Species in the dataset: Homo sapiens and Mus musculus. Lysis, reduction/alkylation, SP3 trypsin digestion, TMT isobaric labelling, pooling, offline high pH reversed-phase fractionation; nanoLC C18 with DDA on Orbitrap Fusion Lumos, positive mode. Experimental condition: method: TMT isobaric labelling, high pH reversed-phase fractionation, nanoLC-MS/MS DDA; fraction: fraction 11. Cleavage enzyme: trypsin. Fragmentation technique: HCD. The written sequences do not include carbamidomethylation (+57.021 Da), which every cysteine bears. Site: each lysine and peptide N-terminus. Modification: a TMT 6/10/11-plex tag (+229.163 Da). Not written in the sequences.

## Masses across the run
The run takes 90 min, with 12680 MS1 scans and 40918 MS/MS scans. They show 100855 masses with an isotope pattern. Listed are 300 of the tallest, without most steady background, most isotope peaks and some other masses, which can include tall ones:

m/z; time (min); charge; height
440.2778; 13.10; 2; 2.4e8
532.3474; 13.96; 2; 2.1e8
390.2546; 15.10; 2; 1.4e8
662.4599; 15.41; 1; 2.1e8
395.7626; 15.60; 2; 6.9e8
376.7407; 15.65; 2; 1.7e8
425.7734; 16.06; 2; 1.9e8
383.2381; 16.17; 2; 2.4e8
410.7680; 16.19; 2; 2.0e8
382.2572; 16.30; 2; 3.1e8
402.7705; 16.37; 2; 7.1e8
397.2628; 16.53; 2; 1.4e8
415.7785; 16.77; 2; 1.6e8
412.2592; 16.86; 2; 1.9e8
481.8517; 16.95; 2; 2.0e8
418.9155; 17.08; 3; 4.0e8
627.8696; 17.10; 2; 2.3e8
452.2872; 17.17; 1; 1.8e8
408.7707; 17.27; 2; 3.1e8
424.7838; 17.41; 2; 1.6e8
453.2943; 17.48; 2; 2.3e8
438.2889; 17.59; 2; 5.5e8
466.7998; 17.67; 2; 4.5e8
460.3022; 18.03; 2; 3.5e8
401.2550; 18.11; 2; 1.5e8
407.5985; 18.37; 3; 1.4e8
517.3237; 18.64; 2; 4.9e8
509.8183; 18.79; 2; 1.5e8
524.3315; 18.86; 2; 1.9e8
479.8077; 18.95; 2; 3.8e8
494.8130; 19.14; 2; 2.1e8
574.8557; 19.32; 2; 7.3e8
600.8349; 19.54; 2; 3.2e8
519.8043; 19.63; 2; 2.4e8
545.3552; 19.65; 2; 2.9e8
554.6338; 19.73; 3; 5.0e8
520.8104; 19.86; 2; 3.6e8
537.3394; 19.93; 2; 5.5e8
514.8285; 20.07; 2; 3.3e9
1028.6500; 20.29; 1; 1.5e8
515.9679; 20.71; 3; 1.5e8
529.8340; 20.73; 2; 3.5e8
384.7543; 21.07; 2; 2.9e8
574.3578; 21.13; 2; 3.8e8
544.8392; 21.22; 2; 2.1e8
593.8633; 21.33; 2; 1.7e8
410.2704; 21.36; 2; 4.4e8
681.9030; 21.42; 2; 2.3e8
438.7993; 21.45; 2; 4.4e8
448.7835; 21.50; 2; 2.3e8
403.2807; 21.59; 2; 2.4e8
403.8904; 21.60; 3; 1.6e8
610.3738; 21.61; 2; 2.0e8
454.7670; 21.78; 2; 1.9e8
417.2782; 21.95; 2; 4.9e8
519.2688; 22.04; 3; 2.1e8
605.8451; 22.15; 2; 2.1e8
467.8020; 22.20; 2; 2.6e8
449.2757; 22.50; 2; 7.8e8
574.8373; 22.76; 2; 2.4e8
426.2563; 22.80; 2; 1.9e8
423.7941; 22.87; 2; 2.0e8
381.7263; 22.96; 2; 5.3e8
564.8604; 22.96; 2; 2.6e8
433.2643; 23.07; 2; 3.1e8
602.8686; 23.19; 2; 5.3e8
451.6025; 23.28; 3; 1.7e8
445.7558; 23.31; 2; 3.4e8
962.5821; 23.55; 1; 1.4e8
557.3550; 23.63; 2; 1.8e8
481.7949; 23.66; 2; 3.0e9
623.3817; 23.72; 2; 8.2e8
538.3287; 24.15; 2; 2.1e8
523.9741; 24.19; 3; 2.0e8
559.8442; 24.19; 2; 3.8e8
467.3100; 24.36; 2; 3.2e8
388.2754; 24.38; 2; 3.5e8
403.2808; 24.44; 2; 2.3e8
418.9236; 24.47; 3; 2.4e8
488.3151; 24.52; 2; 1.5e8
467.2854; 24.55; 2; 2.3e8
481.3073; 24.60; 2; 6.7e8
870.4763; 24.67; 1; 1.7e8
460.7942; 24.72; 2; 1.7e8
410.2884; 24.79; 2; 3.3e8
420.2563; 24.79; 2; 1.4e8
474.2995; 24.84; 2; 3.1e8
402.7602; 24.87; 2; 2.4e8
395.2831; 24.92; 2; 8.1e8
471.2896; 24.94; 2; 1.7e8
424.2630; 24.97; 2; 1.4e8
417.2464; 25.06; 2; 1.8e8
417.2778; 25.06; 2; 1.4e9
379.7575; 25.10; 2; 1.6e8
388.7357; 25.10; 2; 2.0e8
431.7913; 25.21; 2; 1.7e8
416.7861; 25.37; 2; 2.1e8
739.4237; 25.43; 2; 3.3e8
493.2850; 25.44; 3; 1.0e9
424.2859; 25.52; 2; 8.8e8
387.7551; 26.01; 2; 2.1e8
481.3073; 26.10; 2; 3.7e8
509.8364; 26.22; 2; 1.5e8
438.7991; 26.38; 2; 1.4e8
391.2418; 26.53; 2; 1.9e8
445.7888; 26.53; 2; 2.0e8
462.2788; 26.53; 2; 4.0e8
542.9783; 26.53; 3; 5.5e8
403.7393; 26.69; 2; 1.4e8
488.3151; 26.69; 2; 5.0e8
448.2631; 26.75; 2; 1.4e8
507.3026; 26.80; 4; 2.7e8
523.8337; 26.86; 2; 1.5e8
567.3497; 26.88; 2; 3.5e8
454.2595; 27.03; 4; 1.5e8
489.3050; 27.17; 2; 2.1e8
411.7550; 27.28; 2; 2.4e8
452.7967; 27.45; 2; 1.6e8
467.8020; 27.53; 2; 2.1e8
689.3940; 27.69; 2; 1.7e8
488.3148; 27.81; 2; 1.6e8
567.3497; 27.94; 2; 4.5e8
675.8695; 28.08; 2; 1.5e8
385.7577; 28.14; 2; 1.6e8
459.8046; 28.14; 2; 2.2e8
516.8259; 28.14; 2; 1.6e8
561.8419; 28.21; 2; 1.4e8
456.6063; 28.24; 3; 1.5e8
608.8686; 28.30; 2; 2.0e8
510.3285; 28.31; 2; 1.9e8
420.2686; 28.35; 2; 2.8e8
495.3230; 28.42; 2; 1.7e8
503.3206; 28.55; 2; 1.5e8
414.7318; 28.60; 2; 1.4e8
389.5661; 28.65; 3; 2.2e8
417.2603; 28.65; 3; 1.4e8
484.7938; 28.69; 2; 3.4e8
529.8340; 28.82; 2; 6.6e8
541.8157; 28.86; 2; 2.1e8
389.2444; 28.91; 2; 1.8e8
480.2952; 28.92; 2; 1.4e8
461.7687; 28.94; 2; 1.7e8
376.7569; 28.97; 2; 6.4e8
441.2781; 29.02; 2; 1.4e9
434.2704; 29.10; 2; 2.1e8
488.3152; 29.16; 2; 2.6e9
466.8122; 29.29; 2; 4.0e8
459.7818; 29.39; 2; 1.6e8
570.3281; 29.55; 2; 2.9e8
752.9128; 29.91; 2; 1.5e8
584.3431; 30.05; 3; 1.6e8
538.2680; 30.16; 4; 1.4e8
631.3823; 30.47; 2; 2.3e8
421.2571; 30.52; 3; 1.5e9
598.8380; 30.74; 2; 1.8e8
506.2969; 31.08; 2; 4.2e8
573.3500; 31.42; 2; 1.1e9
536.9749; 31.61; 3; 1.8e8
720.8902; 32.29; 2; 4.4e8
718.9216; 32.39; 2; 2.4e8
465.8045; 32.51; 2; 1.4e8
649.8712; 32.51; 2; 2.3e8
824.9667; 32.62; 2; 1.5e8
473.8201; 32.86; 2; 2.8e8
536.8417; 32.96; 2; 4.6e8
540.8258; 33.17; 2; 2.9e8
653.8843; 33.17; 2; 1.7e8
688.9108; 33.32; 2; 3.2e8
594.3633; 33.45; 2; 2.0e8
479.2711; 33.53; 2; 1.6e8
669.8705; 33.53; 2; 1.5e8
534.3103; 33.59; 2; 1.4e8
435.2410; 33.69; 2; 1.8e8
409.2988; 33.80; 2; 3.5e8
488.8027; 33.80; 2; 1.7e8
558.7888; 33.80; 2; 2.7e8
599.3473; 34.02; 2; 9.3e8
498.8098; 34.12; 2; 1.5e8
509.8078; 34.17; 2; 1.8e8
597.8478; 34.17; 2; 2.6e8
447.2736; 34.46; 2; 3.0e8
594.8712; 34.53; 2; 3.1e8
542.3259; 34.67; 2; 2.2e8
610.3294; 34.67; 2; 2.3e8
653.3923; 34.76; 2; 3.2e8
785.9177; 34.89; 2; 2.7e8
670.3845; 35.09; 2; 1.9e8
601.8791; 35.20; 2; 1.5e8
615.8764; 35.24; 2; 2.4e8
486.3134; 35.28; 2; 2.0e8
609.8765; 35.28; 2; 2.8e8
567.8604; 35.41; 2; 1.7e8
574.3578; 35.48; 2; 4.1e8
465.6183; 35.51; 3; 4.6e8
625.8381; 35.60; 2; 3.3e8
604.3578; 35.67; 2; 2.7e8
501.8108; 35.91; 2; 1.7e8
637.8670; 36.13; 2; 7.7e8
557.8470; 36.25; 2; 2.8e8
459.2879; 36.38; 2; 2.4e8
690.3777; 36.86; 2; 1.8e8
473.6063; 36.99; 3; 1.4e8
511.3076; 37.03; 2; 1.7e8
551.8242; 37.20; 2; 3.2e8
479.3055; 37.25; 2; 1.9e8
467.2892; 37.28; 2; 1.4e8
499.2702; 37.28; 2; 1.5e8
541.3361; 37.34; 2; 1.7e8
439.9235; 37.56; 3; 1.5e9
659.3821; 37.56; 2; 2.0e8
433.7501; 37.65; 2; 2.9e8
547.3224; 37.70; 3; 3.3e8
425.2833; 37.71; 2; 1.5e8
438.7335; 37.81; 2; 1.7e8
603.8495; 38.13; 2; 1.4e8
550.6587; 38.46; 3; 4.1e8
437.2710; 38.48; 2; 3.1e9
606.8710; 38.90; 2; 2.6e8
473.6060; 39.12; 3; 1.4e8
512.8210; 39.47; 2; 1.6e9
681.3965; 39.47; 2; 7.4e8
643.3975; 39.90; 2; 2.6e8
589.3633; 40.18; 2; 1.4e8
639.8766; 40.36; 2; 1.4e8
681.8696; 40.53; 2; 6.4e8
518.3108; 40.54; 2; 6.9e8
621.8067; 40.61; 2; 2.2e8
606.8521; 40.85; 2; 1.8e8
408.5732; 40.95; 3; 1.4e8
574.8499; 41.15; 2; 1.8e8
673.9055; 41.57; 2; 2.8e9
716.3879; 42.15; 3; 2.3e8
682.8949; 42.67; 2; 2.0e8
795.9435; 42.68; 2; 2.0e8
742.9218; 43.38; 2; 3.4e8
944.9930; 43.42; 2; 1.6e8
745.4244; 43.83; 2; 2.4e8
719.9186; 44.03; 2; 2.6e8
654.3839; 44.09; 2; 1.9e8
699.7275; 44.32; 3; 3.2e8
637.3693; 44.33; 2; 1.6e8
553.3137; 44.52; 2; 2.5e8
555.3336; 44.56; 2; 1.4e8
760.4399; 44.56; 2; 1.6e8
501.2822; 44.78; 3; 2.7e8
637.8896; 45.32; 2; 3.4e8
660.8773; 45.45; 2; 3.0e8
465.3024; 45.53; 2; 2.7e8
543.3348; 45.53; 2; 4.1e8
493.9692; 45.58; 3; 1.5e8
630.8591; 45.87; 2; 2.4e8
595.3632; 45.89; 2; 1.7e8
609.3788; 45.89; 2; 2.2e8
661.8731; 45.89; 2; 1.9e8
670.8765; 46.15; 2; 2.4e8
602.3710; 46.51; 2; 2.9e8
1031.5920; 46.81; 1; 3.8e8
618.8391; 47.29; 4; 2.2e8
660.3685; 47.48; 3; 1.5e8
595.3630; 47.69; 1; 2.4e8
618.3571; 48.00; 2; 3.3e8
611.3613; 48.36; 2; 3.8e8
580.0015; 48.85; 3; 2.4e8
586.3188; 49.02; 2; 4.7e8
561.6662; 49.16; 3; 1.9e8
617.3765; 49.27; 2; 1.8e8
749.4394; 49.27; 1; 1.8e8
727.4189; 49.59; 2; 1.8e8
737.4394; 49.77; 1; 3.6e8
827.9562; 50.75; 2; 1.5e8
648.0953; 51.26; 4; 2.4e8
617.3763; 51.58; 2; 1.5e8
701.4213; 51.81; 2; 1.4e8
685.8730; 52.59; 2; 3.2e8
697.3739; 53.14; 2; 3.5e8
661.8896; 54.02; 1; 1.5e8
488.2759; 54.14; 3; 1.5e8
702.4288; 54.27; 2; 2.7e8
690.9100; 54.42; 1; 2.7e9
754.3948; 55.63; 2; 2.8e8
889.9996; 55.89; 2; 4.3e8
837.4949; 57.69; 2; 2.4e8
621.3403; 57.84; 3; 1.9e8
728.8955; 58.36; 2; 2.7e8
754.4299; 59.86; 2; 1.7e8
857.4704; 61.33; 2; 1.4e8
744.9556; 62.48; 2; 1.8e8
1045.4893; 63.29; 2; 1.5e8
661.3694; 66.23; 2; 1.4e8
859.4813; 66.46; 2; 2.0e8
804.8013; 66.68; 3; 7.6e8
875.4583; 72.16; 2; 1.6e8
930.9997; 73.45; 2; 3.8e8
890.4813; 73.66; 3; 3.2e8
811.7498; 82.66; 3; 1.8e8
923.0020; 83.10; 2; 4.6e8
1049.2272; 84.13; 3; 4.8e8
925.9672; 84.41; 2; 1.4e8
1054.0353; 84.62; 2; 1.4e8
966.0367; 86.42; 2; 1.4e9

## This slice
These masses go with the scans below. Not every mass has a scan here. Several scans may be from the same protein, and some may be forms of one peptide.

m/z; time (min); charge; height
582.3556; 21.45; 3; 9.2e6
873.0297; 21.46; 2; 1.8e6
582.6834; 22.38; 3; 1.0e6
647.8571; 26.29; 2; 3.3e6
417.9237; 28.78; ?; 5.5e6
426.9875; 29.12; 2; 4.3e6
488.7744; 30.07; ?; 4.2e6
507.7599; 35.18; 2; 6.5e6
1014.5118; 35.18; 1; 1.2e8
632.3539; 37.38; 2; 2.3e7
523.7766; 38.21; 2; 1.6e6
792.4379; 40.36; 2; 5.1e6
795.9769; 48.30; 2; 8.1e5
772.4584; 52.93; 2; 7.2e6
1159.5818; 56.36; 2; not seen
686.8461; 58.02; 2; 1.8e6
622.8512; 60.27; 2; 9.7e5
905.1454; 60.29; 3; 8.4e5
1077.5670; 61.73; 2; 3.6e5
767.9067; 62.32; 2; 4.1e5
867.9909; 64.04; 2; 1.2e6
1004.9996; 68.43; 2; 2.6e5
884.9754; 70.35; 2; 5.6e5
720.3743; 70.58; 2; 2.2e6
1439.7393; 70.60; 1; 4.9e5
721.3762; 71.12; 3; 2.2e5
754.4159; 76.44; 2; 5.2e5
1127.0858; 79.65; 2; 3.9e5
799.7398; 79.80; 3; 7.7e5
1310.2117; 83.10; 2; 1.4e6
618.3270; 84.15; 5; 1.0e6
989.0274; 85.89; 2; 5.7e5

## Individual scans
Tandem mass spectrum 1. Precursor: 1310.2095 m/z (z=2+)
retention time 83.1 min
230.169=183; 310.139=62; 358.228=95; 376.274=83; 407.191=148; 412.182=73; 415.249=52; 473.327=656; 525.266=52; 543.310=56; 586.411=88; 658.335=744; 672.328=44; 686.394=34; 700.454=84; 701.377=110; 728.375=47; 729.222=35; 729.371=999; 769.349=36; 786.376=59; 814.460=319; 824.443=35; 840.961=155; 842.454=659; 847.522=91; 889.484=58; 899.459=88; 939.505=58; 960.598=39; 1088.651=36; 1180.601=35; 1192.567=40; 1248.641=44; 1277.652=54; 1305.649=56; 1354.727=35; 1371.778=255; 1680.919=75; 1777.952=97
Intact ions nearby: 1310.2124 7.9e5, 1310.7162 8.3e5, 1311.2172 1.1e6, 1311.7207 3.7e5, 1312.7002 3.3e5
Peptide matches: {"QGQDAIPPPDPGEQIFNLPK": "99%"}
Source protein: Microtubule-associated protein RP/EB family member 2 (Mapre2, Q8R001)
Labelled peaks:
230.169=183 tag ion; 310.139=62 int(PPD); 358.228=95 b1; 376.274=83 y1; 407.191=148 int(PPPD); 412.182=73 int(PGEQ); 415.249=52 b2; 473.327=656 y2; 525.266=52 int(PGEQI); 543.310=56 b3; 586.411=88 y3; 658.335=744 b4; 672.328=44 none; 686.394=34 y10++; 700.454=84 y4; 701.377=110 a5; 728.375=47 none; 729.222=35 none; 729.371=999 b5; 769.349=36 none; 786.376=59 none; 814.460=319 a6; 824.443=35 b6-H2O; 840.961=155 y13++; 842.454=659 b6; 847.522=91 y5; 889.484=58 y14++; 899.459=88 none; 939.505=58 b7; 960.598=39 y6; 1088.651=36 none; 1180.601=35 none; 1192.567=40 none; 1248.641=44 b10; 1277.652=54 none; 1305.649=56 none; 1354.727=35 none; 1371.778=255 y10; 1680.919=75 y13; 1777.952=97 y14

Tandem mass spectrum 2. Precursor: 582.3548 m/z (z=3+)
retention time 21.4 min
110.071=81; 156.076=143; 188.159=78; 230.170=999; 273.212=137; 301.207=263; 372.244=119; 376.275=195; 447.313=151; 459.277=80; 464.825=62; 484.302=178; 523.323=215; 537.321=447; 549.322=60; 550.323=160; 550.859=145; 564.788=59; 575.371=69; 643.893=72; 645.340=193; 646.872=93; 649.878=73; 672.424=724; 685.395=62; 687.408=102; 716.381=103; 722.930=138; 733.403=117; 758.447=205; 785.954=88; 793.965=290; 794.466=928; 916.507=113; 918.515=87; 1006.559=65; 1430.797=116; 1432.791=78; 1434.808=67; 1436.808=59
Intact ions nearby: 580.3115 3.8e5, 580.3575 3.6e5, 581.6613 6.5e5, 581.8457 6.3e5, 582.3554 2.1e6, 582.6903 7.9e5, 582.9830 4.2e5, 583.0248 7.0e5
Peptide matches: {"AASGEAKPQAK": "99%"}
Source protein: Histone H1.2 (H1-2, P15864)
Labelled peaks:
110.071=81 none; 156.076=143 none; 188.159=78 none; 230.170=999 tag ion; 273.212=137 a1; 301.207=263 b1; 372.244=119 b2; 376.275=195 y1; 447.313=151 y2; 459.277=80 b3; 464.825=62 none; 484.302=178 none; 523.323=215 none; 537.321=447 b7++; 549.322=60 none; 550.323=160 none; 550.859=145 y6++; 564.788=59 none; 575.371=69 y3; 643.893=72 y8++; 645.340=193 b5; 646.872=93 none; 649.878=73 b9++; 672.424=724 y4; 685.395=62 b10++; 687.408=102 y9++; 716.381=103 b6; 722.930=138 y10++; 733.403=117 none; 758.447=205 none; 785.954=88 none; 793.965=290 none; 794.466=928 none; 916.507=113 none; 918.515=87 none; 1006.559=65 none; 1430.797=116 none; 1432.791=78 none; 1434.808=67 none; 1436.808=59 none

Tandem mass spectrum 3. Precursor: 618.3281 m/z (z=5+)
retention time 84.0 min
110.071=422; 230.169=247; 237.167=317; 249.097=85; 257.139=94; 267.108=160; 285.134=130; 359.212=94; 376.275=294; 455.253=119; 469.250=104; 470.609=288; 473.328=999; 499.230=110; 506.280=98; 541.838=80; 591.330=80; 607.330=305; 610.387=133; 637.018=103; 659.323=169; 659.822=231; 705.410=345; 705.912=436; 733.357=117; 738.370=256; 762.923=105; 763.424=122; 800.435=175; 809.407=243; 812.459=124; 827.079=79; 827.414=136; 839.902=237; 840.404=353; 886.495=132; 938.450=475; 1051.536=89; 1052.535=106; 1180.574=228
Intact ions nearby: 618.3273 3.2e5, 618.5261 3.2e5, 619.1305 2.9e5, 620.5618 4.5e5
Peptide matches: {"EFTMAEIEHFVDPTEKDHPK": "99%"}
Source protein: Glycine--tRNA ligase (Gars1, Q9CZD3)
Labelled peaks:
110.071=422 H immonium; 230.169=247 tag ion; 237.167=317 y2++; 249.097=85 int(EH-H2O); 257.139=94 int(HF-CO); 267.108=160 int(EH); 285.134=130 int(HF); 359.212=94 b1; 376.275=294 y1; 455.253=119 none; 469.250=104 none; 470.609=288 y8+++; 473.328=999 y2; 499.230=110 int(HFVD); 506.280=98 b2; 541.838=80 y5++; 591.330=80 none; 607.330=305 b3; 610.387=133 y3; 637.018=103 none; 659.323=169 b9++; 659.822=231 b9++ 13C; 705.410=345 y8++; 705.912=436 y8++ 13C; 733.357=117 none; 738.370=256 b4; 762.923=105 y9++; 763.424=122 y9++ 13C; 800.435=175 int(PTEKD); 809.407=243 b5; 812.459=124 y10++; 827.079=79 none; 827.414=136 none; 839.902=237 b12++; 840.404=353 b12++ 13C; 886.495=132 none; 938.450=475 b6; 1051.536=89 b7; 1052.535=106 b7 13C; 1180.574=228 b8

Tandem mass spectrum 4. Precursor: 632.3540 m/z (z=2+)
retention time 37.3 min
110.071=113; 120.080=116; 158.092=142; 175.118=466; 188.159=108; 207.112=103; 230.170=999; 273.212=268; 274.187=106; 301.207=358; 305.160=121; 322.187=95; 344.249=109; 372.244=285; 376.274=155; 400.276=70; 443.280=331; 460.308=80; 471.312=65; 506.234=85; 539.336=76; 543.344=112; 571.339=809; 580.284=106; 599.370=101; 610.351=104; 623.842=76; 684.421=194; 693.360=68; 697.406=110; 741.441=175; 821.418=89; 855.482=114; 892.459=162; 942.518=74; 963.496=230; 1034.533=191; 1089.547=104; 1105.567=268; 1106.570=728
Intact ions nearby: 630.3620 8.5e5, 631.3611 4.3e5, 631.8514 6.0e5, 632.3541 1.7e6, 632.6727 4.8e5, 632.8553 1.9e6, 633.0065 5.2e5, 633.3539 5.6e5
Peptide matches: {"AAAQIGNSFR": "99%"}
Source protein: Glycine--tRNA ligase (Gars1, Q9CZD3)
Labelled peaks:
110.071=113 none; 120.080=116 F immonium; 158.092=142 y1-NH3; 175.118=466 y1; 188.159=108 none; 207.112=103 none; 230.170=999 tag ion; 273.212=268 a1; 274.187=106 none; 301.207=358 b1; 305.160=121 y2-NH3; 322.187=95 y2; 344.249=109 a2; 372.244=285 b2; 376.274=155 none; 400.276=70 none; 443.280=331 b3; 460.308=80 none; 471.312=65 none; 506.234=85 y4-NH3; 539.336=76 none; 543.344=112 a4; 571.339=809 b4; 580.284=106 y5; 599.370=101 none; 610.351=104 none; 623.842=76 parent-NH3++; 684.421=194 b5; 693.360=68 y6; 697.406=110 none; 741.441=175 b6; 821.418=89 y7; 855.482=114 b7; 892.459=162 y8; 942.518=74 b8; 963.496=230 y9; 1034.533=191 none; 1089.547=104 none; 1105.567=268 none; 1106.570=728 none

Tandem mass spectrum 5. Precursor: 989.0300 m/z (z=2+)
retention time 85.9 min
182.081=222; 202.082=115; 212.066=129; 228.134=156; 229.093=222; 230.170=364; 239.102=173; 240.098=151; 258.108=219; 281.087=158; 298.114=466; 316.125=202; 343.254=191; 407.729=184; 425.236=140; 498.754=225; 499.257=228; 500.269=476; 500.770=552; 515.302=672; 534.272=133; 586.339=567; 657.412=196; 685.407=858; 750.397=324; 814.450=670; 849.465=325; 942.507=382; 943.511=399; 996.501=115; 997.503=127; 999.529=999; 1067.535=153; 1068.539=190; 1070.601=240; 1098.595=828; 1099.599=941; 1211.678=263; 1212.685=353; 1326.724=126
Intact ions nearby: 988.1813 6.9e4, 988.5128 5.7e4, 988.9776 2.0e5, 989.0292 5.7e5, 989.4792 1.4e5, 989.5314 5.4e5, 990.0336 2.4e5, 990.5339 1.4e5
Peptide matches: {"LGDAVEQGVINNSVLGY": "99%"}
Source protein: Glycine--tRNA ligase (Gars1, Q9CZD3)
Labelled peaks:
182.081=222 y1; 202.082=115 int(NS); 212.066=129 none; 228.134=156 int(IN); 229.093=222 int(NN); 230.170=364 tag ion; 239.102=173 y2; 240.098=151 int(EQ-H2O); 258.108=219 int(EQ); 281.087=158 none; 298.114=466 int(NNS-H2O); 316.125=202 int(NNS); 343.254=191 b1; 407.729=184 none; 425.236=140 none; 498.754=225 none; 499.257=228 none; 500.269=476 none; 500.770=552 none; 515.302=672 b3; 534.272=133 none; 586.339=567 b4; 657.412=196 a5; 685.407=858 b5; 750.397=324 none; 814.450=670 b6; 849.465=325 none; 942.507=382 b7; 943.511=399 b7 13C; 996.501=115 none; 997.503=127 none; 999.529=999 b8; 1067.535=153 none; 1068.539=190 none; 1070.601=240 a9; 1098.595=828 b9; 1099.599=941 b9 13C; 1211.678=263 b10; 1212.685=353 b10 13C; 1326.724=126 none

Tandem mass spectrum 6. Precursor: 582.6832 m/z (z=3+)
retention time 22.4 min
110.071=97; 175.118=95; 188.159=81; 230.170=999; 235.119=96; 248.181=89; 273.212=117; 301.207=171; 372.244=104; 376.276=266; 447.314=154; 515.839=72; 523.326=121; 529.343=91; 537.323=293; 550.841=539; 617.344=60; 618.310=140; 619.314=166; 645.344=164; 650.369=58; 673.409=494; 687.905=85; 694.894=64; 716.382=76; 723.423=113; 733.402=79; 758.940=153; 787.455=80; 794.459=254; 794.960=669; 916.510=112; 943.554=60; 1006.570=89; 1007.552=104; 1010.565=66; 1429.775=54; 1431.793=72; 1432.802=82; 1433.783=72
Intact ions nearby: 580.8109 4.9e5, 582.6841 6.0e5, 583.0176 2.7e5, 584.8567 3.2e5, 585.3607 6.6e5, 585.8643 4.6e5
Compared with scan 2, the neutral mass is about 0.99 Da heavier. Shared peaks include that scan's b1, b2, b5, b6, b7++, y1 and y2. Shifted by that mass, divided by the ion's charge: that scan's b9++ to 650.369, y4 to 673.409, y9++ to 687.905, y10++ to 723.423.
Peptide matches: {"AASGEAKPQ(deam)AK": "98%"}
Source protein: Histone H1.2 (H1-2, P15864)
Labelled peaks:
110.071=97 none; 175.118=95 none; 188.159=81 none; 230.170=999 tag ion; 235.119=96 none; 248.181=89 none; 273.212=117 a1; 301.207=171 b1; 372.244=104 b2; 376.276=266 y1; 447.314=154 y2; 515.839=72 y5++; 523.326=121 none; 529.343=91 none; 537.323=293 b7++; 550.841=539 none; 617.344=60 a5; 618.310=140 none; 619.314=166 none; 645.344=164 b5; 650.369=58 b9++; 673.409=494 y4; 687.905=85 y9++; 694.894=64 none; 716.382=76 b6; 723.423=113 y10++; 733.402=79 none; 758.940=153 none; 787.455=80 none; 794.459=254 none; 794.960=669 none; 916.510=112 none; 943.554=60 none; 1006.570=89 none; 1007.552=104 none; 1010.565=66 none; 1429.775=54 none; 1431.793=72 none; 1432.802=82 none; 1433.783=72 none

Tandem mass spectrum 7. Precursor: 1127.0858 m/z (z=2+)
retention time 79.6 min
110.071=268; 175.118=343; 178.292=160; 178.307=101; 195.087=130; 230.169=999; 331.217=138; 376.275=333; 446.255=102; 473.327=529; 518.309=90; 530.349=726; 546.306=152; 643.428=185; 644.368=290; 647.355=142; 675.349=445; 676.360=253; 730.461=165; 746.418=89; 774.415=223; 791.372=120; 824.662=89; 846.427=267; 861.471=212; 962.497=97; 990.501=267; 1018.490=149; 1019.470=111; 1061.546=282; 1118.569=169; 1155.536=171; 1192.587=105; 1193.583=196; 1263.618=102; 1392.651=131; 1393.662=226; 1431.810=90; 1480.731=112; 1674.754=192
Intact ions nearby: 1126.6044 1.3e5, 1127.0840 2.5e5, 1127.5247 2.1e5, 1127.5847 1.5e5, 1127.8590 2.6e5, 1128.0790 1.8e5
Peptide matches: {"TNTEVSEAMAEMSLGPK": "90%"}
Source protein: Ankyrin repeat and LEM domain-containing protein 2 (Ankle2, Q6P1H6)
Labelled peaks:
110.071=268 none; 175.118=343 none; 178.292=160 none; 178.307=101 none; 195.087=130 none; 230.169=999 tag ion; 331.217=138 b1; 376.275=333 y1; 446.255=102 none; 473.327=529 y2; 518.309=90 a3; 530.349=726 y3; 546.306=152 b3; 643.428=185 y4; 644.368=290 none; 647.355=142 a4; 675.349=445 b4; 676.360=253 none; 730.461=165 y5; 746.418=89 a5; 774.415=223 b5; 791.372=120 none; 824.662=89 none; 846.427=267 none; 861.471=212 none; 962.497=97 a7; 990.501=267 b7; 1018.490=149 none; 1019.470=111 none; 1061.546=282 b8; 1118.569=169 parent-NH3++; 1155.536=171 none; 1192.587=105 b9; 1193.583=196 none; 1263.618=102 b10; 1392.651=131 b11; 1393.662=226 none; 1431.810=90 none; 1480.731=112 none; 1674.754=192 none

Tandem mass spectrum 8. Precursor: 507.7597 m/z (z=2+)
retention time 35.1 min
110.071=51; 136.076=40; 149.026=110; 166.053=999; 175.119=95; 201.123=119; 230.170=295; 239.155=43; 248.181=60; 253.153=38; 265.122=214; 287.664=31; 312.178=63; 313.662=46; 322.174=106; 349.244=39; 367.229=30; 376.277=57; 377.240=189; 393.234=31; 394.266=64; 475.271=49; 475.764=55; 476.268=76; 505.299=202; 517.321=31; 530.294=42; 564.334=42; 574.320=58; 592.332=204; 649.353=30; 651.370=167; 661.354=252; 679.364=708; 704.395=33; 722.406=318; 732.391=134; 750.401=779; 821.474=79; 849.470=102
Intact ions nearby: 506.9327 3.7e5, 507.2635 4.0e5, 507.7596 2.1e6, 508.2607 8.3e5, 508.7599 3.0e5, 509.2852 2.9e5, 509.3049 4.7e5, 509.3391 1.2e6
Peptide matches: {"FQSSAVM(ox)": "99%"}
Source protein: Histone H3.2 (H3c2, P84228) (or a close relative)
Labelled peaks:
110.071=51 none; 136.076=40 none; 149.026=110 none; 166.053=999 y1; 175.119=95 none; 201.123=119 y2-CH4SO; 230.170=295 tag ion; 239.155=43 none; 248.181=60 none; 253.153=38 none; 265.122=214 y2; 287.664=31 none; 312.178=63 none; 313.662=46 none; 322.174=106 none; 349.244=39 a1; 367.229=30 none; 376.277=57 none; 377.240=189 b1; 393.234=31 none; 394.266=64 none; 475.271=49 none; 475.764=55 parent-CH4SO++; 476.268=76 none; 505.299=202 b2; 517.321=31 none; 530.294=42 none; 564.334=42 a3; 574.320=58 b3-H2O; 592.332=204 b3; 649.353=30 none; 651.370=167 a4; 661.354=252 b4-H2O; 679.364=708 b4; 704.395=33 none; 722.406=318 a5; 732.391=134 b5-H2O; 750.401=779 b5; 821.474=79 a6; 849.470=102 b6

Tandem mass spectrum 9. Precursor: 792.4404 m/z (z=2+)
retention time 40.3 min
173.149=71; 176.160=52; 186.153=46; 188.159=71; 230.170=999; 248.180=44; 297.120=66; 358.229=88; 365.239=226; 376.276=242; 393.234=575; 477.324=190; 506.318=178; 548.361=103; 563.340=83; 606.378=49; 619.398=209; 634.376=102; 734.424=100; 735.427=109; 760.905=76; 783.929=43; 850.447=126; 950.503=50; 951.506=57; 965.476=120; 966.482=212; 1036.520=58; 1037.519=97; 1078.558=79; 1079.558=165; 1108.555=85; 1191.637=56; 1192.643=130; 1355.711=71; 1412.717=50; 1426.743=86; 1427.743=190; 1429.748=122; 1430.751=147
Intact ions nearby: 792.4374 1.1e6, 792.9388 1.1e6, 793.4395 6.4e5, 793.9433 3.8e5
Peptide matches: {"YIGATDDAATK": "99%"}
Source protein: Mesencephalic astrocyte-derived neurotrophic factor (Manf, Q9CXI5)
Labelled peaks:
173.149=71 none; 176.160=52 none; 186.153=46 none; 188.159=71 none; 230.170=999 tag ion; 248.180=44 none; 297.120=66 none; 358.229=88 none; 365.239=226 a1; 376.276=242 y1; 393.234=575 b1; 477.324=190 y2; 506.318=178 b2; 548.361=103 y3; 563.340=83 b3; 606.378=49 a4; 619.398=209 y4; 634.376=102 b4; 734.424=100 y5; 735.427=109 b5; 760.905=76 none; 783.929=43 parent-NH3++; 850.447=126 b6; 950.503=50 y7; 951.506=57 y7 13C; 965.476=120 b7; 966.482=212 none; 1036.520=58 b8; 1037.519=97 none; 1078.558=79 y9; 1079.558=165 none; 1108.555=85 none; 1191.637=56 y10; 1192.643=130 none; 1355.711=71 none; 1412.717=50 none; 1426.743=86 none; 1427.743=190 none; 1429.748=122 none; 1430.751=147 none

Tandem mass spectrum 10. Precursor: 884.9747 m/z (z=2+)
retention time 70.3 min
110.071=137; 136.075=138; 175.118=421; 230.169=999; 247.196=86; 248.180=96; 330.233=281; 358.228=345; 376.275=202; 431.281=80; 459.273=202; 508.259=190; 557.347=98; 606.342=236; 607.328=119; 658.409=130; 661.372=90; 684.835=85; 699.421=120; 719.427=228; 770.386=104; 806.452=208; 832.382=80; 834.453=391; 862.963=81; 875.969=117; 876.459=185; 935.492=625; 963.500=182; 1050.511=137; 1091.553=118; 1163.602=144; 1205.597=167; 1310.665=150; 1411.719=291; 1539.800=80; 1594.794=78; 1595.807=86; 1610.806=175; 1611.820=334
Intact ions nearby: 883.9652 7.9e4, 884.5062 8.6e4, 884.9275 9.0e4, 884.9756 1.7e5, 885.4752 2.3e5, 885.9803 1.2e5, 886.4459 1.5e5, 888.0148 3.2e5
Peptide matches: {"QTFIDEQNYILR": "99%"}
Source protein: PAX-interacting protein 1 (Paxip1, Q6NZQ4)
Labelled peaks:
110.071=137 none; 136.075=138 Y immonium; 175.118=421 y1; 230.169=999 tag ion; 247.196=86 none; 248.180=96 none; 330.233=281 a1; 358.228=345 b1; 376.275=202 none; 431.281=80 a2; 459.273=202 b2; 508.259=190 none; 557.347=98 none; 606.342=236 b3; 607.328=119 none; 658.409=130 none; 661.372=90 none; 684.835=85 none; 699.421=120 none; 719.427=228 b4; 770.386=104 none; 806.452=208 y6; 832.382=80 none; 834.453=391 b5; 862.963=81 none; 875.969=117 parent-H2O++; 876.459=185 parent-NH3++; 935.492=625 y7; 963.500=182 b6; 1050.511=137 y8; 1091.553=118 b7; 1163.602=144 y9; 1205.597=167 b8; 1310.665=150 y10; 1411.719=291 y11; 1539.800=80 none; 1594.794=78 none; 1595.807=86 none; 1610.806=175 none; 1611.820=334 none

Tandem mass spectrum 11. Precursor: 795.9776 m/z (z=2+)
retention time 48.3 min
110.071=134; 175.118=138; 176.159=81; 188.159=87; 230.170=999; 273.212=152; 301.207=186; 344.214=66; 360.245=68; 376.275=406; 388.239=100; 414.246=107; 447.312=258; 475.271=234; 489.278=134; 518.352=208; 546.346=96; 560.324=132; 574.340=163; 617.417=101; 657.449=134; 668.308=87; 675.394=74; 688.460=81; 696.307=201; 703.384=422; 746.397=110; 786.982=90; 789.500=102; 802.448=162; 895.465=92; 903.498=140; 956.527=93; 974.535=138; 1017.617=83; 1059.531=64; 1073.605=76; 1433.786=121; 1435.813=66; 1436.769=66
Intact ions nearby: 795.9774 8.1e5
Peptide matches: {"ASSVEVTAVAAK": "99%"}
Source protein: Prenylcysteine oxidase 1-like (Pcyox1l, Q8C7K6)
Labelled peaks:
110.071=134 none; 175.118=138 none; 176.159=81 none; 188.159=87 none; 230.170=999 tag ion; 273.212=152 a1; 301.207=186 b1; 344.214=66 none; 360.245=68 a2; 376.275=406 y1; 388.239=100 b2; 414.246=107 none; 447.312=258 y2; 475.271=234 b3; 489.278=134 none; 518.352=208 y3; 546.346=96 a4; 560.324=132 none; 574.340=163 b4; 617.417=101 y4; 657.449=134 none; 668.308=87 none; 675.394=74 none; 688.460=81 y5; 696.307=201 none; 703.384=422 b5; 746.397=110 none; 786.982=90 none; 789.500=102 y6; 802.448=162 b6; 895.465=92 none; 903.498=140 b7; 956.527=93 b8-H2O; 974.535=138 b8; 1017.617=83 y8; 1059.531=64 none; 1073.605=76 b9; 1433.786=121 none; 1435.813=66 none; 1436.769=66 none

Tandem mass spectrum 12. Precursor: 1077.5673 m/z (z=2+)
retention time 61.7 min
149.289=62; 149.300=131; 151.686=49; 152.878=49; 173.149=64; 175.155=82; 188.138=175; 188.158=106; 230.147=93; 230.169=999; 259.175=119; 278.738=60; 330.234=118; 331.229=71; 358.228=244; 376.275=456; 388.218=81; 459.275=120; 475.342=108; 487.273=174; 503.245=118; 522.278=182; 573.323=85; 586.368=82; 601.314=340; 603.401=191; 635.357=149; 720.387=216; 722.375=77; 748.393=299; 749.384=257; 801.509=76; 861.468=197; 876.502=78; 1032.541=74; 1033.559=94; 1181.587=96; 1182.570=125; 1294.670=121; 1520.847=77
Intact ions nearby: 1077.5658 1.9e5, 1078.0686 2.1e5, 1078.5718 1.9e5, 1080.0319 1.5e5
Peptide matches: {"QENFILGSCGTDQVK": "99%"}
Source protein: Protein rogdi homolog (Rogdi, Q3TDK6)
Labelled peaks:
149.289=62 none; 149.300=131 none; 151.686=49 none; 152.878=49 none; 173.149=64 none; 175.155=82 none; 188.138=175 none; 188.158=106 none; 230.147=93 none; 230.169=999 tag ion; 259.175=119 none; 278.738=60 none; 330.234=118 a1; 331.229=71 none; 358.228=244 b1; 376.275=456 y1; 388.218=81 none; 459.275=120 a2; 475.342=108 y2; 487.273=174 b2; 503.245=118 none; 522.278=182 none; 573.323=85 a3; 586.368=82 y3-NH3; 601.314=340 b3; 603.401=191 y3; 635.357=149 none; 720.387=216 a4; 722.375=77 none; 748.393=299 b4; 749.384=257 none; 801.509=76 none; 861.468=197 b5; 876.502=78 y6; 1032.541=74 none; 1033.559=94 none; 1181.587=96 none; 1182.570=125 none; 1294.670=121 none; 1520.847=77 none

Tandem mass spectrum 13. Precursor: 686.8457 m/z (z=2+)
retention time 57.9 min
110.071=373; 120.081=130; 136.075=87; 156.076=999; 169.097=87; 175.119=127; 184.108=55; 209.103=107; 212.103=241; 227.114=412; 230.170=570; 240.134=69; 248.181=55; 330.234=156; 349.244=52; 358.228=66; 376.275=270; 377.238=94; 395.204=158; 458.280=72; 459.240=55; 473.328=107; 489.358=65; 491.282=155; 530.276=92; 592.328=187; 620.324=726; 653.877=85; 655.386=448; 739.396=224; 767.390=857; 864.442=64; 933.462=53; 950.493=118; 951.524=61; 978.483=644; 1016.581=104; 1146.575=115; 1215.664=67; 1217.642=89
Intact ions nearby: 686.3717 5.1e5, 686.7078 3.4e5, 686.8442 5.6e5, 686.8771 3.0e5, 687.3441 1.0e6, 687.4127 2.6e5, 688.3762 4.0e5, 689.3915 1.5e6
Peptide matches: {"FNEFPNPAAH": "99%"}
Source protein: Mediator of RNA polymerase II transcription subunit 23 (Med23, Q80YQ2)
Labelled peaks:
110.071=373 H immonium; 120.081=130 F immonium; 136.075=87 none; 156.076=999 y1; 169.097=87 int(PA); 175.119=127 none; 184.108=55 int(PN-CO); 209.103=107 y2-H2O; 212.103=241 int(PN); 227.114=412 y2; 230.170=570 tag ion; 240.134=69 int(PAA); 248.181=55 none; 330.234=156 none; 349.244=52 a1; 358.228=66 none; 376.275=270 none; 377.238=94 b1; 395.204=158 y4; 458.280=72 none; 459.240=55 none; 473.328=107 none; 489.358=65 none; 491.282=155 b2; 530.276=92 none; 592.328=187 a3; 620.324=726 b3; 653.877=85 none; 655.386=448 none; 739.396=224 a4; 767.390=857 b4; 864.442=64 b5; 933.462=53 none; 950.493=118 a6; 951.524=61 none; 978.483=644 b6; 1016.581=104 none; 1146.575=115 b8; 1215.664=67 none; 1217.642=89 none

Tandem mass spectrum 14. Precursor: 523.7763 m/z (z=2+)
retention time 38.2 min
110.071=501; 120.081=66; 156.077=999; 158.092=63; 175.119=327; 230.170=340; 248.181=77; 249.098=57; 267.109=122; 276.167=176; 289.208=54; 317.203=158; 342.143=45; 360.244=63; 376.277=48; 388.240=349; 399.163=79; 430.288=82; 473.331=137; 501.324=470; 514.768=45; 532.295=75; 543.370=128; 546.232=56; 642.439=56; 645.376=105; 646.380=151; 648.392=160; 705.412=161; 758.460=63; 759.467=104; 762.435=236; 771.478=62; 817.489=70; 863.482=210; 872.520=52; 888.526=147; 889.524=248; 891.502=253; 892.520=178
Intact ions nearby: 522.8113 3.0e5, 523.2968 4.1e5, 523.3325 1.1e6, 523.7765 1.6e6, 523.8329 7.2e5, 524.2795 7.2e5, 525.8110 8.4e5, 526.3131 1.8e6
Peptide matches: {"SAIFGGEH": "99%"}
Source protein: Prenylcysteine oxidase 1-like (Pcyox1l, Q8C7K6)
Labelled peaks:
110.071=501 H immonium; 120.081=66 F immonium; 156.077=999 y1; 158.092=63 none; 175.119=327 none; 230.170=340 tag ion; 248.181=77 none; 249.098=57 none; 267.109=122 y2-H2O; 276.167=176 none; 289.208=54 a1; 317.203=158 b1; 342.143=45 y3; 360.244=63 a2; 376.277=48 none; 388.240=349 b2; 399.163=79 y4; 430.288=82 none; 473.331=137 a3; 501.324=470 b3; 514.768=45 parent-H2O++; 532.295=75 none; 543.370=128 none; 546.232=56 y5; 642.439=56 none; 645.376=105 none; 646.380=151 none; 648.392=160 b4; 705.412=161 b5; 758.460=63 none; 759.467=104 none; 762.435=236 b6; 771.478=62 none; 817.489=70 none; 863.482=210 none; 872.520=52 none; 888.526=147 none; 889.524=248 none; 891.502=253 none; 892.520=178 none

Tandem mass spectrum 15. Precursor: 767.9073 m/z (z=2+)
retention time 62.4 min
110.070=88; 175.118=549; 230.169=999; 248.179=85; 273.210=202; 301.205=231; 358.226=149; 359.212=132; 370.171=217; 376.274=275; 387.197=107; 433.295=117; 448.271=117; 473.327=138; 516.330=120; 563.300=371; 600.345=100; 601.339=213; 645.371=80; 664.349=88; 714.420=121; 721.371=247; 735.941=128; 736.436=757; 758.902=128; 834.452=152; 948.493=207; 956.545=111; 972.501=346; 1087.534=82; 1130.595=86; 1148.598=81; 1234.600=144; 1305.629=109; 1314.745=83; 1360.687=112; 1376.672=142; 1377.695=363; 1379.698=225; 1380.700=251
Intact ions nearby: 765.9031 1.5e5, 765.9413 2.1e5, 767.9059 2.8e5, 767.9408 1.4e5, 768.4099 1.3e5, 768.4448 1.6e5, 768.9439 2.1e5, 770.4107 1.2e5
Peptide matches: {"AFDTGLNLSPDR": "99%"}
Source protein: Eukaryotic elongation factor 2 kinase (Eef2k, O08796)
Labelled peaks:
110.070=88 none; 175.118=549 y1; 230.169=999 tag ion; 248.179=85 none; 273.210=202 a1; 301.205=231 b1; 358.226=149 none; 359.212=132 none; 370.171=217 y3-NH3; 376.274=275 none; 387.197=107 y3; 433.295=117 none; 448.271=117 b2; 473.327=138 none; 516.330=120 none; 563.300=371 b3; 600.345=100 none; 601.339=213 none; 645.371=80 none; 664.349=88 b4; 714.420=121 none; 721.371=247 b5; 735.941=128 none; 736.436=757 none; 758.902=128 parent-H2O++; 834.452=152 b6; 948.493=207 b7; 956.545=111 none; 972.501=346 y9; 1087.534=82 y10; 1130.595=86 b9-H2O; 1148.598=81 b9; 1234.600=144 y11; 1305.629=109 none; 1314.745=83 none; 1360.687=112 b11; 1376.672=142 none; 1377.695=363 none; 1379.698=225 none; 1380.700=251 none

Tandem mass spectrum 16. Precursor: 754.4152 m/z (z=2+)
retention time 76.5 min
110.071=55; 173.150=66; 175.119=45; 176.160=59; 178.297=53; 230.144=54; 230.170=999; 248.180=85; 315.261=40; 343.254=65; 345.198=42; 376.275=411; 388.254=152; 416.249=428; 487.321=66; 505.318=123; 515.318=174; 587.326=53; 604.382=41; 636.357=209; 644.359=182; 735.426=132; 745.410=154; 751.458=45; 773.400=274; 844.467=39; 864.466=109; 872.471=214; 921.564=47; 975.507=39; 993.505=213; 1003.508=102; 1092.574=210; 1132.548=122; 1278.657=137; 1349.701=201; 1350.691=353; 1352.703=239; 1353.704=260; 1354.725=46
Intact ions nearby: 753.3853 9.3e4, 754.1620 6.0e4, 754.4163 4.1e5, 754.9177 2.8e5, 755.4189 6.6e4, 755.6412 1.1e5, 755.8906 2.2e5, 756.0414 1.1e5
Peptide matches: {"WVEEVMEK": "99%"}
Source protein: Prenylcysteine oxidase 1-like (Pcyox1l, Q8C7K6)
Labelled peaks:
110.071=55 none; 173.150=66 none; 175.119=45 none; 176.160=59 none; 178.297=53 none; 230.144=54 none; 230.170=999 tag ion; 248.180=85 none; 315.261=40 none; 343.254=65 none; 345.198=42 none; 376.275=411 y1; 388.254=152 a1; 416.249=428 b1; 487.321=66 a2; 505.318=123 y2; 515.318=174 b2; 587.326=53 none; 604.382=41 none; 636.357=209 y3; 644.359=182 b3; 735.426=132 y4; 745.410=154 parent-H2O++; 751.458=45 none; 773.400=274 b4; 844.467=39 none; 864.466=109 y5; 872.471=214 b5; 921.564=47 none; 975.507=39 y6-H2O; 993.505=213 y6; 1003.508=102 b6; 1092.574=210 y7; 1132.548=122 b7; 1278.657=137 none; 1349.701=201 none; 1350.691=353 none; 1352.703=239 none; 1353.704=260 none; 1354.725=46 none

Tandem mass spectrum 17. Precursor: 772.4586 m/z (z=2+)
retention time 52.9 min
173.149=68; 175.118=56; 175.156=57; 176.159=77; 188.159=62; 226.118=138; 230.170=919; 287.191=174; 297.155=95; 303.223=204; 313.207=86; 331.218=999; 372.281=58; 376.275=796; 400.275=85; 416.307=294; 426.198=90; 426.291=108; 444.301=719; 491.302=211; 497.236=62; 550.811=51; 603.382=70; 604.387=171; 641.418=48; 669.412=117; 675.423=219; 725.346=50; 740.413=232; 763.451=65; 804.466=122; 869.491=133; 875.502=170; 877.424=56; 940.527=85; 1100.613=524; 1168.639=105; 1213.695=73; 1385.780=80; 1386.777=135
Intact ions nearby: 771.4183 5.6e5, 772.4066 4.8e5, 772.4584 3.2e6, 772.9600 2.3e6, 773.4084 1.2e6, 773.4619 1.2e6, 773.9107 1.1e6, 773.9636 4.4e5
Peptide matches: {"TLPQAEALDK": "99%"}
Source protein: GTP:AMP phosphotransferase AK3, mitochondrial (Ak3, Q9WTP7)
Labelled peaks:
173.149=68 none; 175.118=56 none; 175.156=57 none; 176.159=77 none; 188.159=62 none; 226.118=138 int(PQ); 230.170=919 tag ion; 287.191=174 none; 297.155=95 int(PQA); 303.223=204 a1; 313.207=86 none; 331.218=999 b1; 372.281=58 none; 376.275=796 y1; 400.275=85 none; 416.307=294 a2; 426.198=90 int(PQAE); 426.291=108 b2-H2O; 444.301=719 b2; 491.302=211 y2; 497.236=62 int(PQAEA); 550.811=51 y8++; 603.382=70 none; 604.387=171 y3; 641.418=48 a4; 669.412=117 b4; 675.423=219 y4; 725.346=50 none; 740.413=232 none; 763.451=65 parent-H2O++; 804.466=122 y5; 869.491=133 b6; 875.502=170 y6; 877.424=56 none; 940.527=85 b7; 1100.613=524 y8; 1168.639=105 b9; 1213.695=73 y9; 1385.780=80 none; 1386.777=135 none

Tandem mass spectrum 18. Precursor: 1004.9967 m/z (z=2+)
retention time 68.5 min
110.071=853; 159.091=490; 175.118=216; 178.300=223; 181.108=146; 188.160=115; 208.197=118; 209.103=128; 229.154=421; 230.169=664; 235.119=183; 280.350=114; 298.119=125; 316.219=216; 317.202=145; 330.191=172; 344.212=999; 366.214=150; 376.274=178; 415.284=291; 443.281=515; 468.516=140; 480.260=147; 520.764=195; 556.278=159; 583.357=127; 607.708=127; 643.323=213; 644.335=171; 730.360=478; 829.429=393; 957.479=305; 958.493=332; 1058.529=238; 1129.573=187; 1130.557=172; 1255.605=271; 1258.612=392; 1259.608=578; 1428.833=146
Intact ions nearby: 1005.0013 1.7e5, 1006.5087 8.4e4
Peptide matches: {"SYYSVQTAEWQAHPL": "90%"}
Source protein: Prenylcysteine oxidase 1-like (Pcyox1l, Q8C7K6)
Labelled peaks:
110.071=853 H immonium; 159.091=490 W immonium; 175.118=216 none; 178.300=223 none; 181.108=146 none; 188.160=115 none; 208.197=118 none; 209.103=128 none; 229.154=421 y2; 230.169=664 tag ion; 235.119=183 none; 280.350=114 none; 298.119=125 none; 316.219=216 none; 317.202=145 b1; 330.191=172 none; 344.212=999 none; 366.214=150 y3; 376.274=178 none; 415.284=291 none; 443.281=515 none; 468.516=140 none; 480.260=147 b2; 520.764=195 none; 556.278=159 none; 583.357=127 none; 607.708=127 none; 643.323=213 b3; 644.335=171 none; 730.360=478 b4; 829.429=393 b5; 957.479=305 b6; 958.493=332 none; 1058.529=238 b7; 1129.573=187 b8; 1130.557=172 none; 1255.605=271 none; 1258.612=392 b9; 1259.608=578 b9 13C; 1428.833=146 none

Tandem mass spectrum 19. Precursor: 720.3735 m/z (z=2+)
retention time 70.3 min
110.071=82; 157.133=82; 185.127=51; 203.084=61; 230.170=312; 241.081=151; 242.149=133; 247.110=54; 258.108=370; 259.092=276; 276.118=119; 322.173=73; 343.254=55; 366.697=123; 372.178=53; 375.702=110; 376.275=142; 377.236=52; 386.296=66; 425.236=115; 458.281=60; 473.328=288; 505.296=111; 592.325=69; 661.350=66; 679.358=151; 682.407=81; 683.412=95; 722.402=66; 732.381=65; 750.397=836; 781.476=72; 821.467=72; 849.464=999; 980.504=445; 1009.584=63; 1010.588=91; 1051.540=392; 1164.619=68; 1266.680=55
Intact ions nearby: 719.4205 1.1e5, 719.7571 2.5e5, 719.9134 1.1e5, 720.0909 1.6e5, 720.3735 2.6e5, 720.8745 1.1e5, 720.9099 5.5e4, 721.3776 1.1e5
Relative to scan 8, this peptide measures about 425.23 Da heavier. Recurring here: that scan's b1, b2, b3, b4, b5 and b6.
Peptide matches: {"FQSSAVMALQE": "99%"}
Source protein: Histone H3.2 (H3c2, P84228) (or a close relative)
Labelled peaks:
110.071=82 none; 157.133=82 int(AL-CO); 185.127=51 int(AL); 203.084=61 int(MA); 230.170=312 tag ion; 241.081=151 none; 242.149=133 int(LQ); 247.110=54 none; 258.108=370 y2-H2O; 259.092=276 y2-NH3; 276.118=119 y2; 322.173=73 none; 343.254=55 none; 366.697=123 none; 372.178=53 y3-NH3; 375.702=110 none; 376.275=142 none; 377.236=52 b1; 386.296=66 none; 425.236=115 none; 458.281=60 none; 473.328=288 none; 505.296=111 b2; 592.325=69 b3; 661.350=66 b4-H2O; 679.358=151 b4; 682.407=81 none; 683.412=95 none; 722.402=66 a5; 732.381=65 b5-H2O; 750.397=836 b5; 781.476=72 none; 821.467=72 a6; 849.464=999 b6; 980.504=445 b7; 1009.584=63 none; 1010.588=91 none; 1051.540=392 b8; 1164.619=68 b9; 1266.680=55 none

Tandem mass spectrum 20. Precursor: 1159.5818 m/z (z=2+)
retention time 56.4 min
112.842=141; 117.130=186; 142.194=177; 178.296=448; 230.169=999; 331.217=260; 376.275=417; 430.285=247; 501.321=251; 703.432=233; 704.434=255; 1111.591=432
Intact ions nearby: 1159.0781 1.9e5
Peptide matches: none found

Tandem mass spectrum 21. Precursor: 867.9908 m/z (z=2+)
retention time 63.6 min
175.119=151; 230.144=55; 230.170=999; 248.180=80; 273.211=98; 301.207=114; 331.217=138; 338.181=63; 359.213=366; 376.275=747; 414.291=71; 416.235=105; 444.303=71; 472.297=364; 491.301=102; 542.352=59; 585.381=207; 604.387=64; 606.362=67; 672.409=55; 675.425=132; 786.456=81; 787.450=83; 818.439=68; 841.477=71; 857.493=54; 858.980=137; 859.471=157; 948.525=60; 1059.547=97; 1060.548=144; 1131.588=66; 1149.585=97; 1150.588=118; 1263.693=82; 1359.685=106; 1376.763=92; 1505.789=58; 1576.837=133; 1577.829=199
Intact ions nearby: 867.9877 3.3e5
Peptide matches: no confident match

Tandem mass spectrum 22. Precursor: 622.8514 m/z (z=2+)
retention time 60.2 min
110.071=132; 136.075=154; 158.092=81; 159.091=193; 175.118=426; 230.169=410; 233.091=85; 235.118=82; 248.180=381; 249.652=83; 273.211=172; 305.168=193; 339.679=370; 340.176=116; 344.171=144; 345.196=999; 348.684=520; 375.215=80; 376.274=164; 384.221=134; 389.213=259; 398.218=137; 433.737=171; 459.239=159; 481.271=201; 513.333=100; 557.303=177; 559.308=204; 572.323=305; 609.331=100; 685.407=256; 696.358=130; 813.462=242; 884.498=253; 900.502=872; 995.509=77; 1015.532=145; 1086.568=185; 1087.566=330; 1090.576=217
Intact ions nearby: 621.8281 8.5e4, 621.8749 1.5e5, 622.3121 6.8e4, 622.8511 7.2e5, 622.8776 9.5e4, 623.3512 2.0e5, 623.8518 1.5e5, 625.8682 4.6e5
Peptide matches: {"N(deam)NIIQAWR": "99%"}
Source protein: Glycine--tRNA ligase (Gars1, Q9CZD3)
Labelled peaks:
110.071=132 none; 136.075=154 none; 158.092=81 y1-NH3; 159.091=193 W immonium; 175.118=426 y1; 230.169=410 tag ion; 233.091=85 none; 235.118=82 none; 248.180=381 none; 249.652=83 none; 273.211=172 none; 305.168=193 none; 339.679=370 none; 340.176=116 none; 344.171=144 y2-NH3; 345.196=999 b1; 348.684=520 none; 375.215=80 none; 376.274=164 none; 384.221=134 none; 389.213=259 none; 398.218=137 none; 433.737=171 none; 459.239=159 b2; 481.271=201 none; 513.333=100 none; 557.303=177 none; 559.308=204 none; 572.323=305 b3; 609.331=100 none; 685.407=256 b4; 696.358=130 none; 813.462=242 b5; 884.498=253 b6; 900.502=872 y7; 995.509=77 none; 1015.532=145 none; 1086.568=185 none; 1087.566=330 none; 1090.576=217 none

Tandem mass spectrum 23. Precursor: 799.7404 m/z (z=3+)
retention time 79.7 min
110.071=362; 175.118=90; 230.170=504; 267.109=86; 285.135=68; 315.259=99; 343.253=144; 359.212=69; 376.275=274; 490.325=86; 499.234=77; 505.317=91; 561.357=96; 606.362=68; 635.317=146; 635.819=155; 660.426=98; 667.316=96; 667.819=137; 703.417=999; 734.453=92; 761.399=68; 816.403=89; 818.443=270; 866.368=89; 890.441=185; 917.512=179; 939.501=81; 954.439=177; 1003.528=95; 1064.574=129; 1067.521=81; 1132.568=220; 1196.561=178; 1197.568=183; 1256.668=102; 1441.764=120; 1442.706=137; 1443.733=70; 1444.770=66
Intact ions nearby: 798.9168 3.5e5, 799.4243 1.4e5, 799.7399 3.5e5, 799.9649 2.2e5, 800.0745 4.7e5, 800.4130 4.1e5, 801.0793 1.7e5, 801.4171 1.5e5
Peptide matches: {"EFTM(ox)AEIEHFVDPTEK": "99%"}
Source protein: Glycine--tRNA ligase (Gars1, Q9CZD3)
Labelled peaks:
110.071=362 H immonium; 175.118=90 none; 230.170=504 tag ion; 267.109=86 int(EH); 285.135=68 int(HF); 315.259=99 none; 343.253=144 none; 359.212=69 b1; 376.275=274 y1; 490.325=86 none; 499.234=77 none; 505.317=91 y2; 561.357=96 none; 606.362=68 y3; 635.317=146 none; 635.819=155 none; 660.426=98 none; 667.316=96 b9++; 667.819=137 b9++ 13C; 703.417=999 y4; 734.453=92 none; 761.399=68 b5-CH4SO; 816.403=89 none; 818.443=270 y5; 866.368=89 none; 890.441=185 b6-CH4SO; 917.512=179 y6; 939.501=81 none; 954.439=177 b6; 1003.528=95 b7-CH4SO; 1064.574=129 y7; 1067.521=81 b7; 1132.568=220 b8-CH4SO; 1196.561=178 b8; 1197.568=183 b8 13C; 1256.668=102 none; 1441.764=120 none; 1442.706=137 none; 1443.733=70 none; 1444.770=66 none

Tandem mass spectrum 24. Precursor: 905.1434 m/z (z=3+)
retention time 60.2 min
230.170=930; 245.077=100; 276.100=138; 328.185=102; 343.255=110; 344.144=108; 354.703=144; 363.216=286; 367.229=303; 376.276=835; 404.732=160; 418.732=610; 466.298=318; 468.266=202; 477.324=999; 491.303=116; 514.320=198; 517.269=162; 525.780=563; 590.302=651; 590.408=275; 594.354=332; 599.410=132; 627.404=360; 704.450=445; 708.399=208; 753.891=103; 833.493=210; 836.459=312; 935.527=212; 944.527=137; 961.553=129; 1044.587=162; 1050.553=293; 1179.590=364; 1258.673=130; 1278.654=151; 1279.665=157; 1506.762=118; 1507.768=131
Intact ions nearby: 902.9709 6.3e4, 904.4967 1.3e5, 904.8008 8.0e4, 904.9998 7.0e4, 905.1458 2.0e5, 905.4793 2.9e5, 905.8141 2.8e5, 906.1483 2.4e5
Peptide matches: {"HVQNQVDEVIDVM(ox)QENITK": "99%"}
Source protein: Vesicle-associated membrane protein 4 (Vamp4, O70480)
Labelled peaks:
230.170=930 tag ion; 245.077=100 int(DE); 276.100=138 int(M(ox)Q); 328.185=102 int(VID); 343.255=110 none; 344.144=108 int(VDE); 354.703=144 b4++; 363.216=286 none; 367.229=303 b1; 376.276=835 y1; 404.732=160 none; 418.732=610 b5++; 466.298=318 b2; 468.266=202 b6++; 477.324=999 y2; 491.303=116 none; 514.320=198 none; 517.269=162 b7-NH3++; 525.780=563 b7++; 590.302=651 b8++; 590.408=275 y3; 594.354=332 b3; 599.410=132 none; 627.404=360 none; 704.450=445 y4; 708.399=208 b4; 753.891=103 b11++; 833.493=210 y5; 836.459=312 b5; 935.527=212 b6; 944.527=137 y6-NH3; 961.553=129 y6; 1044.587=162 y7-CH4SO; 1050.553=293 b7; 1179.590=364 b8; 1258.673=130 none; 1278.654=151 b9; 1279.665=157 b9 13C; 1506.762=118 b11; 1507.768=131 b11 13C

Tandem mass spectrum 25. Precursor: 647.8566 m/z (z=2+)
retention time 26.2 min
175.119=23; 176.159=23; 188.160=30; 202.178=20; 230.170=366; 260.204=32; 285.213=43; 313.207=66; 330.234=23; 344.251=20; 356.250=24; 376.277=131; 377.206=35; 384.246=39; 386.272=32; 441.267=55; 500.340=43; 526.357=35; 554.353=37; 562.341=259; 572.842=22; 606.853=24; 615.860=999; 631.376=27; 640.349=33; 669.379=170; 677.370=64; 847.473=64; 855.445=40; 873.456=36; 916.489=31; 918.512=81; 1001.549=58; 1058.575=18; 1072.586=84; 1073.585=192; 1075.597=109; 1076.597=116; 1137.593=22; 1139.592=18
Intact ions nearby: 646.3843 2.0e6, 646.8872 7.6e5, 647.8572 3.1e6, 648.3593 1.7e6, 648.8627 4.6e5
Peptide matches: unidentified

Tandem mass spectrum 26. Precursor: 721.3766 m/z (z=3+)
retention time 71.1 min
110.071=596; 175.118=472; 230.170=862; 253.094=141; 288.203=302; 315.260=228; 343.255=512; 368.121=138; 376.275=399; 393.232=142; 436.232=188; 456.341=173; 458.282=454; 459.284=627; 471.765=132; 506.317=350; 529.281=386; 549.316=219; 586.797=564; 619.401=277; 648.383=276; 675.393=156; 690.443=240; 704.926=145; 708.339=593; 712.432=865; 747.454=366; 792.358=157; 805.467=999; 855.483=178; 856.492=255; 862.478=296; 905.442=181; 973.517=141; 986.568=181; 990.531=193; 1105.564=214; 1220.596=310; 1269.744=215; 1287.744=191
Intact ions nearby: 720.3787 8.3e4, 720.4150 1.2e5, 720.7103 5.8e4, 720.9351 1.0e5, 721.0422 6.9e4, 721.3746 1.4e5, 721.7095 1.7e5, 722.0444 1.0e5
Peptide matches: {"YILADHDDQDVVLFNR": "99%"}
Source protein: Ubiquitin carboxyl-terminal hydrolase 34 (Usp34, Q6ZQ93)
Labelled peaks:
110.071=596 H immonium; 175.118=472 y1; 230.170=862 tag ion; 253.094=141 int(DH); 288.203=302 none; 315.260=228 none; 343.255=512 none; 368.121=138 int(DHD); 376.275=399 none; 393.232=142 b1; 436.232=188 y3; 456.341=173 none; 458.282=454 none; 459.284=627 none; 471.765=132 b6++; 506.317=350 b2; 529.281=386 b7++; 549.316=219 y4; 586.797=564 b8++; 619.401=277 b3; 648.383=276 y5; 675.393=156 none; 690.443=240 b4; 704.926=145 none; 708.339=593 b10++; 712.432=865 none; 747.454=366 y6; 792.358=157 none; 805.467=999 b5; 855.483=178 none; 856.492=255 none; 862.478=296 y7; 905.442=181 none; 973.517=141 y8-NH3; 986.568=181 none; 990.531=193 y8; 1105.564=214 y9; 1220.596=310 y10; 1269.744=215 none; 1287.744=191 none

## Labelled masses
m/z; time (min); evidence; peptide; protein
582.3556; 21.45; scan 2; AASGEAKPQAK; H1-2
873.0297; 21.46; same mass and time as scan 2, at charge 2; AASGEAKPQAK; H1-2
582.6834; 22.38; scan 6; AASGEAKPQ(deam)AK; H1-2
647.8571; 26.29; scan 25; not assigned; -
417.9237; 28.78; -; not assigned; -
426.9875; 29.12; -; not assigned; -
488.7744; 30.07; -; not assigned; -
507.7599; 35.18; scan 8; FQSSAVM(ox); H3c2 (or a close relative)
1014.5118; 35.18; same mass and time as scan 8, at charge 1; FQSSAVM(ox); H3c2 (or a close relative)
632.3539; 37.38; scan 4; AAAQIGNSFR; Gars1
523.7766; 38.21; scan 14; SAIFGGEH; Pcyox1l
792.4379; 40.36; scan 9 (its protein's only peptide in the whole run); YIGATDDAATK; Manf (rests on one peptide)
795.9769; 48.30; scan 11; ASSVEVTAVAAK; Pcyox1l
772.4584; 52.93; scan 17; TLPQAEALDK; Ak3
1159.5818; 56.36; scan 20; not assigned; -
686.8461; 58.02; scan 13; FNEFPNPAAH; Med23
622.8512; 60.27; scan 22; N(deam)NIIQAWR; Gars1
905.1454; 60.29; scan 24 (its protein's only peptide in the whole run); HVQNQVDEVIDVM(ox)QENITK; Vamp4 (rests on one peptide)
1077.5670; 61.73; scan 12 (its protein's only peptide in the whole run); QENFILGSCGTDQVK; Rogdi (rests on one peptide)
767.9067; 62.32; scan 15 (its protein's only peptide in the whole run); AFDTGLNLSPDR; Eef2k (rests on one peptide)
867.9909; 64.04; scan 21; not assigned; -
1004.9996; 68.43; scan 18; SYYSVQTAEWQAHPL; Pcyox1l
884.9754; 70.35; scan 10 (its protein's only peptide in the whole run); QTFIDEQNYILR; Paxip1 (rests on one peptide)
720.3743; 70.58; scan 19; FQSSAVMALQE; H3c2 (or a close relative)
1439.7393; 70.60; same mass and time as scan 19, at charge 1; FQSSAVMALQE; H3c2 (or a close relative)
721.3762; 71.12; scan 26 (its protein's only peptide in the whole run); YILADHDDQDVVLFNR; Usp34 (rests on one peptide)
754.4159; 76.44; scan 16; WVEEVMEK; Pcyox1l
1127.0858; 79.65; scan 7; TNTEVSEAMAEMSLGPK; Ankle2
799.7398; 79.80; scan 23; EFTM(ox)AEIEHFVDPTEK; Gars1
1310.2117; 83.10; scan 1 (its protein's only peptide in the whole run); QGQDAIPPPDPGEQIFNLPK; Mapre2 (rests on one peptide)
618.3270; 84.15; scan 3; EFTMAEIEHFVDPTEKDHPK; Gars1
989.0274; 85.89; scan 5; LGDAVEQGVINNSVLGY; Gars1

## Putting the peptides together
- Scans 3, 4, 5, 22 and 23: 5 peptides of Glycine--tRNA ligase (Gars1, Q9CZD3). These scans cover residues 149-156, 312-321, 335-354 and 382-398 of its 729 residues.
- Scans 8 and 19: 2 peptides of Histone H3.2 (H3c2, P84228). These scans cover residues 85-95 of its 136 residues. Each could also come from a close relative.
- Scans 11, 14, 16 and 18: 4 peptides of Prenylcysteine oxidase 1-like (Pcyox1l, Q8C7K6). These scans cover residues 110-117, 147-154, 414-428 and 454-465 of its 495 residues.